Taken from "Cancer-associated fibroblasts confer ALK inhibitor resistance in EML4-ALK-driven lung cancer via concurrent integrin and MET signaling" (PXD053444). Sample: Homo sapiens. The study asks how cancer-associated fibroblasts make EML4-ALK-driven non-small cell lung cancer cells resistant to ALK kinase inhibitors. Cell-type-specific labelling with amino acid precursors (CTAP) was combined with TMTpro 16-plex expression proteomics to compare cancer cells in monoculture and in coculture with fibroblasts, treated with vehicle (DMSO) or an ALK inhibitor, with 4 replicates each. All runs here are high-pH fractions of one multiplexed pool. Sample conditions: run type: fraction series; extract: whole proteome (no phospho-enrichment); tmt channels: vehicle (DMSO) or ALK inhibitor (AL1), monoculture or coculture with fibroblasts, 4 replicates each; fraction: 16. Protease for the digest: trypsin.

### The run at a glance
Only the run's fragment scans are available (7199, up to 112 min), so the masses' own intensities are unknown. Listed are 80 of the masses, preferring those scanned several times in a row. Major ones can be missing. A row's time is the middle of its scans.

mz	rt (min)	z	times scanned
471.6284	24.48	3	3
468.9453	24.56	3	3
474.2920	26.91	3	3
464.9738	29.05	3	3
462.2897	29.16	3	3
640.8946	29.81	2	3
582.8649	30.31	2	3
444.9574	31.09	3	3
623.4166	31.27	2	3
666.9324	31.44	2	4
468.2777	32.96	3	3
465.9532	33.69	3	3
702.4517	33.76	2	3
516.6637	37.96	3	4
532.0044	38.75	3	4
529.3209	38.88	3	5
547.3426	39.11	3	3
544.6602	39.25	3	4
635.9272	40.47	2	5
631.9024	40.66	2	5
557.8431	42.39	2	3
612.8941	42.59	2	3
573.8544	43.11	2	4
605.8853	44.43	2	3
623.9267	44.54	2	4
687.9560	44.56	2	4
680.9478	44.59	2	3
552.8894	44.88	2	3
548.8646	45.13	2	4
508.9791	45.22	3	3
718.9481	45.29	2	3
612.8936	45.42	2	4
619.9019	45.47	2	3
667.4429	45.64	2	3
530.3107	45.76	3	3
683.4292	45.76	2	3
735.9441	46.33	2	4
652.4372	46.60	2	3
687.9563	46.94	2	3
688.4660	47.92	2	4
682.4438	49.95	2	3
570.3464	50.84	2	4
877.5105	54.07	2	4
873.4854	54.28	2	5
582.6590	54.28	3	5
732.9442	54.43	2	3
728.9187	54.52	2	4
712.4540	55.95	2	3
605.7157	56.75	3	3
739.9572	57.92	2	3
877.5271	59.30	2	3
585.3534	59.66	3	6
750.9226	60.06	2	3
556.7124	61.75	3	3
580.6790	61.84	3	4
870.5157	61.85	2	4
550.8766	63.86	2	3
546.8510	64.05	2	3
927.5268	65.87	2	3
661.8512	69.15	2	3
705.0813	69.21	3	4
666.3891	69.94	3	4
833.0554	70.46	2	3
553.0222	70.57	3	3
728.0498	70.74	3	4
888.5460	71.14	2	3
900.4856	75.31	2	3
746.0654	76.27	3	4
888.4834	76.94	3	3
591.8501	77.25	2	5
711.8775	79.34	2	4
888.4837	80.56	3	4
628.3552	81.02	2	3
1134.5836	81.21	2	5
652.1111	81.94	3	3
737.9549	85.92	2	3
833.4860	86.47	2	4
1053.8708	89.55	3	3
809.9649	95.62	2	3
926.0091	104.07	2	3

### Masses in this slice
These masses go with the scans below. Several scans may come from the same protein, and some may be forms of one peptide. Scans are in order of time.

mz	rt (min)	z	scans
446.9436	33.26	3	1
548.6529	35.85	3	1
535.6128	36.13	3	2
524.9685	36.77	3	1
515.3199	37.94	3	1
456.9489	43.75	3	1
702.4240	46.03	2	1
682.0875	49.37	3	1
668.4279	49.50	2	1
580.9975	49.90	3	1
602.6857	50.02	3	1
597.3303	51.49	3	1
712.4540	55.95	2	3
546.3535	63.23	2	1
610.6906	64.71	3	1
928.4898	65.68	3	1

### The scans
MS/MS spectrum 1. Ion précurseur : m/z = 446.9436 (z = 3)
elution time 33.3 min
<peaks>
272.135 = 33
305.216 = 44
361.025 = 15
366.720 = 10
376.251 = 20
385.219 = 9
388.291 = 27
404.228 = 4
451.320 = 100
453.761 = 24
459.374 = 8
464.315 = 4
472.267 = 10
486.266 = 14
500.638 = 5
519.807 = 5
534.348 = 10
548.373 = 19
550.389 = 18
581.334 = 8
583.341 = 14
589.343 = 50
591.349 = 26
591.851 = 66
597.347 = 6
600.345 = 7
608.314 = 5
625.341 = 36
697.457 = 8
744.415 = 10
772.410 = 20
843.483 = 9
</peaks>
Candidate peptides:
1) RDLTRFVK(+304.21), confident, 99%
Fragment matches:
m/z 451.32: y_1
m/z 550.39: y_2
m/z 697.46: y_3
m/z 534.35: y_6^2+
m/z 272.14: b_2
m/z 385.22: b_3
m/z 486.27: b_4
m/z 625.34: b_5-17
m/z 772.41: b_6-17
m/z 305.22: intact tag

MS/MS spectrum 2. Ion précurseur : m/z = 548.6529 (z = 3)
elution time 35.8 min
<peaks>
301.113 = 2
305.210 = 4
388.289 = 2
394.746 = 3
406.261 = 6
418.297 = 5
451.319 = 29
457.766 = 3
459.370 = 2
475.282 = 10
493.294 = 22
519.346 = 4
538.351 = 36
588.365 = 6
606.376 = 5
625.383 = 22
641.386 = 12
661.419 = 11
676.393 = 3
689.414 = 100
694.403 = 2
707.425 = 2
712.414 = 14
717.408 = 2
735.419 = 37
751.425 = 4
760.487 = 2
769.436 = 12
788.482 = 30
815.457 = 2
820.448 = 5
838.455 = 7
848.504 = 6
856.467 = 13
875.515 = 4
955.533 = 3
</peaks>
Candidate peptides:
1) (+304.21)-TSPVVSGSSSK(+304.21), confident, 99%
Fragment matches:
m/z 451.32: y_1
m/z 538.35: y_2
m/z 625.38: y_3
m/z 712.41: y_4
m/z 769.44: y_5
m/z 856.47: y_6
m/z 955.53: y_7
m/z 406.26: b_1
m/z 493.29: b_2
m/z 689.41: b_4
m/z 788.48: b_5
m/z 875.52: b_6
m/z 694.40: y_4-18
m/z 751.43: y_5-18
m/z 838.46: y_6-18
m/z 475.28: b_2-18
m/z 661.42: a_4
m/z 760.49: a_5

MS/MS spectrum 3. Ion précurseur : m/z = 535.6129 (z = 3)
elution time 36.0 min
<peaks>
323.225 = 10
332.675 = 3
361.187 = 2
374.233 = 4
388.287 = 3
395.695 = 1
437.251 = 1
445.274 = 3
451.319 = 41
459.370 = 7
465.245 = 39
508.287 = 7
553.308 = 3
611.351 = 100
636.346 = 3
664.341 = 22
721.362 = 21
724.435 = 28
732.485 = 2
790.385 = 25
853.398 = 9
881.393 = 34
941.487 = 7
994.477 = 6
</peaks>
Candidate peptides:
1) (+304.21)-C(+57.02)AQGC(+57.02)IC(+57.02)K(+304.21), confident, 99%
Fragment matches:
m/z 451.32: y_1
m/z 611.35: y_2
m/z 724.44: y_3
m/z 941.49: y_5
m/z 465.25: b_1
m/z 664.34: b_3
m/z 721.36: b_4
m/z 881.39: b_5
m/z 994.48: b_6
m/z 437.25: a_1
m/z 508.29: a_2
m/z 636.35: a_3
m/z 853.40: a_5

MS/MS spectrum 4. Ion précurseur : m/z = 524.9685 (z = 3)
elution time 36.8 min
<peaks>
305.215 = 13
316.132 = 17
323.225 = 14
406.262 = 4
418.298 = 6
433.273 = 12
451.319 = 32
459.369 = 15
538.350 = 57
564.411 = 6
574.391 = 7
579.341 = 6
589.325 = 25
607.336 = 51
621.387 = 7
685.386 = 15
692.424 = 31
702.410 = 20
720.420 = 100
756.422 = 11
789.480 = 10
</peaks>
Candidate peptides:
1) (+304.21)-QSSLPAM(+15.99)SK(+304.21), confident, 99%
Fragment matches:
m/z 451.32: y_1
m/z 538.35: y_2
m/z 685.39: y_3
m/z 756.42: y_4
m/z 433.27: b_1
m/z 607.34: b_3
m/z 720.42: b_4
m/z 621.39: y_3-64
m/z 789.48: y_5-64
m/z 589.33: b_3-18
m/z 702.41: b_4-18
m/z 579.34: a_3
m/z 692.42: a_4
m/z 316.13: internal PAM(+15.99)
m/z 305.22: intact tag

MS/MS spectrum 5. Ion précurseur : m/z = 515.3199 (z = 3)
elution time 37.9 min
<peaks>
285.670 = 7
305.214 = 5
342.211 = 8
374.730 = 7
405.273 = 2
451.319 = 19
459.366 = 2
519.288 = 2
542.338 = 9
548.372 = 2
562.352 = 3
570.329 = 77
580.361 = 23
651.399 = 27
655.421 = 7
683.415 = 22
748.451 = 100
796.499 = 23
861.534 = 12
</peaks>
Candidate peptides:
1) (+304.21)-QHILPAEK(+304.21), confident, 99%
Fragment matches:
m/z 451.32: y_1
m/z 580.36: y_2
m/z 651.40: y_3
m/z 748.45: y_4
m/z 374.73: y_4^2+
m/z 861.53: y_5
m/z 570.33: b_2
m/z 285.67: b_2^2+
m/z 683.42: b_3
m/z 342.21: b_3^2+
m/z 796.50: b_4
m/z 562.35: y_2-18
m/z 405.27: a_1
m/z 542.34: a_2
m/z 655.42: a_3
m/z 305.21: intact tag

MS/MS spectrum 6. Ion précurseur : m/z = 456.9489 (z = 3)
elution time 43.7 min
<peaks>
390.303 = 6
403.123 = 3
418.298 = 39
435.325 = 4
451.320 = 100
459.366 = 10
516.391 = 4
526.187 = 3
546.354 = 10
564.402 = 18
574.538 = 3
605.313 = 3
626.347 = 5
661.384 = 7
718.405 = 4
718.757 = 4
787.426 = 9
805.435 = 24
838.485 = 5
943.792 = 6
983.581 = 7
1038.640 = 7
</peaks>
Candidate peptides:
1) (+304.21)-LQDGSIK(+304.21), confident, 99%
Fragment matches:
m/z 451.32: y_1
m/z 564.40: y_2
m/z 418.30: b_1
m/z 546.35: b_2
m/z 661.38: b_3
m/z 718.41: b_4
m/z 805.44: b_5
m/z 787.43: b_5-18
m/z 390.30: a_1

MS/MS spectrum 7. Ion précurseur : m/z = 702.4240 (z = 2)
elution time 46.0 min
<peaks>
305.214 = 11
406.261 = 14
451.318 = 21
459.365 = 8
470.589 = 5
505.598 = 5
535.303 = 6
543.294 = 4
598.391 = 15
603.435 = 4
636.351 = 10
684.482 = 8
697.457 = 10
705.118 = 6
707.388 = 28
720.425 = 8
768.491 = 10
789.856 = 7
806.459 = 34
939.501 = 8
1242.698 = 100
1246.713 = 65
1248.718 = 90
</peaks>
Candidate peptides:
1) (+304.21)-TETAVFK(+304.21), confident, 99%
Fragment matches:
m/z 451.32: y_1
m/z 598.39: y_2
m/z 697.46: y_3
m/z 768.49: y_4
m/z 406.26: b_1
m/z 535.30: b_2
m/z 636.35: b_3
m/z 707.39: b_4
m/z 806.46: b_5
m/z 305.21: intact tag

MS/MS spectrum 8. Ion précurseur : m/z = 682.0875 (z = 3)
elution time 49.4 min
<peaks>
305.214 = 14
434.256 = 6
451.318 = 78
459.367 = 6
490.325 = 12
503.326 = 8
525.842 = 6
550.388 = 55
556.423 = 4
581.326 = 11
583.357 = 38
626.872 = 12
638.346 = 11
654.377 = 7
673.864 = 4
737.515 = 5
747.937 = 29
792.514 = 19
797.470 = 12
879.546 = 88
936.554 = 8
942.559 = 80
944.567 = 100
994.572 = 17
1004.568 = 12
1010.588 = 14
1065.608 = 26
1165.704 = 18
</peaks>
Candidate peptides:
1) (+304.21)-K(+304.21)LEADSLEVK(+304.21), confident, 99%
Fragment matches:
m/z 451.32: y_1
m/z 550.39: y_2
m/z 792.51: y_4
m/z 879.55: y_5
m/z 994.57: y_6
m/z 1065.61: y_7
m/z 654.38: y_9^2+
m/z 737.52: b_1
m/z 490.33: b_3^2+
m/z 525.84: b_4^2+
m/z 1165.70: b_5
m/z 583.36: b_5^2+
m/z 626.87: b_6^2+
m/z 747.94: b_8^2+
m/z 797.47: b_9^2+
m/z 305.21: intact tag

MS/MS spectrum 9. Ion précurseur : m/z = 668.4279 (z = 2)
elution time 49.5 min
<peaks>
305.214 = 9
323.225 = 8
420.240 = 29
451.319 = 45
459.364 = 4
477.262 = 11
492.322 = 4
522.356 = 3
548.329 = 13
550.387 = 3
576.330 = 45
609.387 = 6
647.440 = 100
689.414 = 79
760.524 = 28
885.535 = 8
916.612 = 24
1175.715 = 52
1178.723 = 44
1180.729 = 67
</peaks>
Candidate peptides:
1) (+304.21)-DGVLPVK(+304.21), confident, 99%
Fragment matches:
m/z 451.32: y_1
m/z 550.39: y_2
m/z 647.44: y_3
m/z 760.52: y_4
m/z 916.61: y_6
m/z 420.24: b_1
m/z 477.26: b_2
m/z 576.33: b_3
m/z 689.41: b_4
m/z 885.54: b_6
m/z 305.21: intact tag

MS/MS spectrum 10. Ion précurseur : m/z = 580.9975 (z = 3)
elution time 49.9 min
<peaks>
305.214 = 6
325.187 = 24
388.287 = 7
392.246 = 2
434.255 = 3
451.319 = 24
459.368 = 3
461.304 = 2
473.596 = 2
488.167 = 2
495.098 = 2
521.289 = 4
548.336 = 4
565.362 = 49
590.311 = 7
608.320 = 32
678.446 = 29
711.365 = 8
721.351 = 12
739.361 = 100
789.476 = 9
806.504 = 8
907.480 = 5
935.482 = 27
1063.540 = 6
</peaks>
Candidate peptides:
1) (+304.21)-SESMPVQLNK(+304.21), confident, 99%
Fragment matches:
m/z 451.32: y_1
m/z 565.36: y_2
m/z 678.45: y_3
m/z 806.50: y_4
m/z 392.25: b_1
m/z 521.29: b_2
m/z 608.32: b_3
m/z 739.36: b_4
m/z 935.48: b_6
m/z 1063.54: b_7
m/z 548.34: y_2-17
m/z 789.48: y_4-17
m/z 590.31: b_3-18
m/z 721.35: b_4-18
m/z 711.37: a_4
m/z 325.19: internal PVQ
m/z 305.21: intact tag

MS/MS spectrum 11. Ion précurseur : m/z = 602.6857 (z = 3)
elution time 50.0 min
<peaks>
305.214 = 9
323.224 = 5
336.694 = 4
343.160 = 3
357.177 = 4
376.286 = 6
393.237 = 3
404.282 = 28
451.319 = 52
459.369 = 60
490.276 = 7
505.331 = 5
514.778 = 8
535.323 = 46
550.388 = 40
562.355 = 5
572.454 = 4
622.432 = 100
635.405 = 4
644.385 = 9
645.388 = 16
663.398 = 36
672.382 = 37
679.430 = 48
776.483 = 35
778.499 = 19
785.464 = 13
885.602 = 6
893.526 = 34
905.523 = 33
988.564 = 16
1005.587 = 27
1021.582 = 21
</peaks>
Candidate peptides:
1) (+304.21)-VMHLQDVEVK(+304.21), confident, 99%
Fragment matches:
m/z 451.32: y_1
m/z 550.39: y_2
m/z 679.43: y_3
m/z 778.50: y_4
m/z 893.53: y_5
m/z 1021.58: y_6
m/z 404.28: b_1
m/z 535.32: b_2
m/z 672.38: b_3
m/z 336.69: b_3^2+
m/z 785.46: b_4
m/z 393.24: b_4^2+
m/z 514.78: b_6^2+
m/z 376.29: a_1
m/z 644.39: a_3
m/z 343.16: internal QDV
m/z 357.18: internal LQD
m/z 305.21: intact tag

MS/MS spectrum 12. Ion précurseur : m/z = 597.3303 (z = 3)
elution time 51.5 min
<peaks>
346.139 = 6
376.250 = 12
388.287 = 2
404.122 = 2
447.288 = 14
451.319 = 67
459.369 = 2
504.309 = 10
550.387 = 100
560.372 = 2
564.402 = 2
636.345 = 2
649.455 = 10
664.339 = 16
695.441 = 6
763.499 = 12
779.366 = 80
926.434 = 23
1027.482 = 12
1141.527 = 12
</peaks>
Candidate peptides:
1) (+304.21)-AAGC(+57.02)DFTNVVK(+304.21), confident, 99%
Fragment matches:
m/z 451.32: y_1
m/z 550.39: y_2
m/z 649.46: y_3
m/z 763.50: y_4
m/z 376.25: b_1
m/z 447.29: b_2
m/z 504.31: b_3
m/z 664.34: b_4
m/z 779.37: b_5
m/z 926.43: b_6
m/z 1027.48: b_7
m/z 1141.53: b_8
m/z 636.35: a_4
m/z 404.12: internal AGC(+57.02)D

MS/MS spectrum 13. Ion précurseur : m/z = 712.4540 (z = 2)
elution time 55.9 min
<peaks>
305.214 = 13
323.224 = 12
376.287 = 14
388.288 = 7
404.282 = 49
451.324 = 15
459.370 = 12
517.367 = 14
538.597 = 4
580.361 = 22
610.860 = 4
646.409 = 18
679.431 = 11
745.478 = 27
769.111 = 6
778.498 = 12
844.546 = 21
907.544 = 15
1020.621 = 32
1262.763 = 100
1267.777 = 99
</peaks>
Candidate peptides:
1) (+304.21)-VIEVVEK(+304.21), confident, 98%
Fragment matches:
m/z 451.32: y_1
m/z 580.36: y_2
m/z 679.43: y_3
m/z 778.50: y_4
m/z 907.54: y_5
m/z 1020.62: y_6
m/z 404.28: b_1
m/z 517.37: b_2
m/z 646.41: b_3
m/z 745.48: b_4
m/z 844.55: b_5
m/z 376.29: a_1
m/z 305.21: intact tag

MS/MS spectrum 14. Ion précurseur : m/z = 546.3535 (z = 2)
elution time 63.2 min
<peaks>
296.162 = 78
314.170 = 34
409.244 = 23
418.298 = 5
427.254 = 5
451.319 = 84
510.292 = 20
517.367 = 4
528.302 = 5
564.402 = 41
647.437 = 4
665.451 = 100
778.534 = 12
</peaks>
Candidate peptides:
1) (+42.01)-AVTITLK(+304.21), confident, 99%
Fragment matches:
m/z 451.32: y_1
m/z 564.40: y_2
m/z 665.45: y_3
m/z 778.53: y_4
m/z 314.17: b_3
m/z 427.25: b_4
m/z 528.30: b_5
m/z 647.44: y_3-18
m/z 296.16: b_3-18
m/z 409.24: b_4-18
m/z 510.29: b_5-18

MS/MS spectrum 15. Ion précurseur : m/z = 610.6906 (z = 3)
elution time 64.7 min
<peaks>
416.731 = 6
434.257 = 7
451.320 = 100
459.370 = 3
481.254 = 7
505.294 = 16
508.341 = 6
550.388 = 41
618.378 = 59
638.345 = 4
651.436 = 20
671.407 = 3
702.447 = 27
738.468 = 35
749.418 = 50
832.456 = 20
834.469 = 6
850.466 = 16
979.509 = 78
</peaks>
Candidate peptides:
1) (+304.21)-EALMTELSTVK(+304.21), confident, 99%
Fragment matches:
m/z 451.32: y_1
m/z 550.39: y_2
m/z 651.44: y_3
m/z 738.47: y_4
m/z 434.26: b_1
m/z 505.29: b_2
m/z 618.38: b_3
m/z 749.42: b_4
m/z 850.47: b_5
m/z 979.51: b_6
m/z 832.46: b_5-18

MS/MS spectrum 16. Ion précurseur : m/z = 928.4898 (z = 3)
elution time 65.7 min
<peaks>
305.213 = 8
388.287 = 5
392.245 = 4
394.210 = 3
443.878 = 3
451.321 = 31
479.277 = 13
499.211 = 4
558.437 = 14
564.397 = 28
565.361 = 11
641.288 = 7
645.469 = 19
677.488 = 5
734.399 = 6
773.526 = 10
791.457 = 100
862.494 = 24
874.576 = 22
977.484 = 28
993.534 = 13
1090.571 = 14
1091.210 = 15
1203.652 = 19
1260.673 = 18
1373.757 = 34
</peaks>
Candidate peptides:
1) (+304.21)-SSPGTQDLLGIQTGMMAPENK(+304.21), confident, 99%
Fragment matches:
m/z 451.32: y_1
m/z 565.36: y_2
m/z 791.46: y_4
m/z 862.49: y_5
m/z 993.53: y_6
m/z 392.25: b_1
m/z 479.28: b_2
m/z 734.40: b_5
m/z 977.48: b_7
m/z 1090.57: b_8
m/z 1203.65: b_9
m/z 1260.67: b_10
m/z 1373.76: b_11
m/z 499.21: internal PGTQD
m/z 305.21: intact tag

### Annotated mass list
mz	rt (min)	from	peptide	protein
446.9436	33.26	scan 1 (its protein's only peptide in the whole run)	RDLTRFVK(+304.21)	RPL7A (rests on one peptide)
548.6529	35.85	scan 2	(+304.21)-TSPVVSGSSSK(+304.21)	CEP170
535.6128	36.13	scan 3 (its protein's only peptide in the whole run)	(+304.21)-C(+57.02)AQGC(+57.02)IC(+57.02)K(+304.21)	MT2A (or a close relative) (rests on one peptide)
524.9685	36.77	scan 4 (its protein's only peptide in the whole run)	(+304.21)-QSSLPAM(+15.99)SK(+304.21)	WLS (rests on one peptide)
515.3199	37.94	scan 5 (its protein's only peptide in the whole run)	(+304.21)-QHILPAEK(+304.21)	ACAD11 (rests on one peptide)
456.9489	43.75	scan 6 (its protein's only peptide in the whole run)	(+304.21)-LQDGSIK(+304.21)	PCMT1 (rests on one peptide)
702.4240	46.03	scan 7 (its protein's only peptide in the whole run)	(+304.21)-TETAVFK(+304.21)	PPP6R3 (rests on one peptide)
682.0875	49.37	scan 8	(+304.21)-K(+304.21)LEADSLEVK(+304.21)	EEA1
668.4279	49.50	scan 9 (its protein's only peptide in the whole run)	(+304.21)-DGVLPVK(+304.21)	RAB3GAP2 (rests on one peptide)
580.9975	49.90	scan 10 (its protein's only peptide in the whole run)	(+304.21)-SESMPVQLNK(+304.21)	TBC1D5 (rests on one peptide)
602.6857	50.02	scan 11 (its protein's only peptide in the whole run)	(+304.21)-VMHLQDVEVK(+304.21)	TRIM4 (rests on one peptide)
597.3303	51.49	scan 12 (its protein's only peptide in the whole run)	(+304.21)-AAGC(+57.02)DFTNVVK(+304.21)	RIDA (rests on one peptide)
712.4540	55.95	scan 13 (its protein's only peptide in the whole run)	(+304.21)-VIEVVEK(+304.21)	RNF17 (rests on one peptide)
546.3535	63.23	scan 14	(+42.01)-AVTITLK(+304.21)	RAD23A
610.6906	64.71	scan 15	(+304.21)-EALMTELSTVK(+304.21)	EEA1
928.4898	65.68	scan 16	(+304.21)-SSPGTQDLLGIQTGMMAPENK(+304.21)	CEP170

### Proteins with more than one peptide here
- Scans 2 and 16: 2 peptides of Centrosomal protein of 170 kDa (CEP170, Q5SW79). These scans cover residues 312-332 and 1078-1088 of its 1584 residues.
- Scans 8 and 15: 2 peptides of Early endosome antigen 1 (EEA1, Q15075). These scans cover residues 734-743 and 849-859 of its 1411 residues.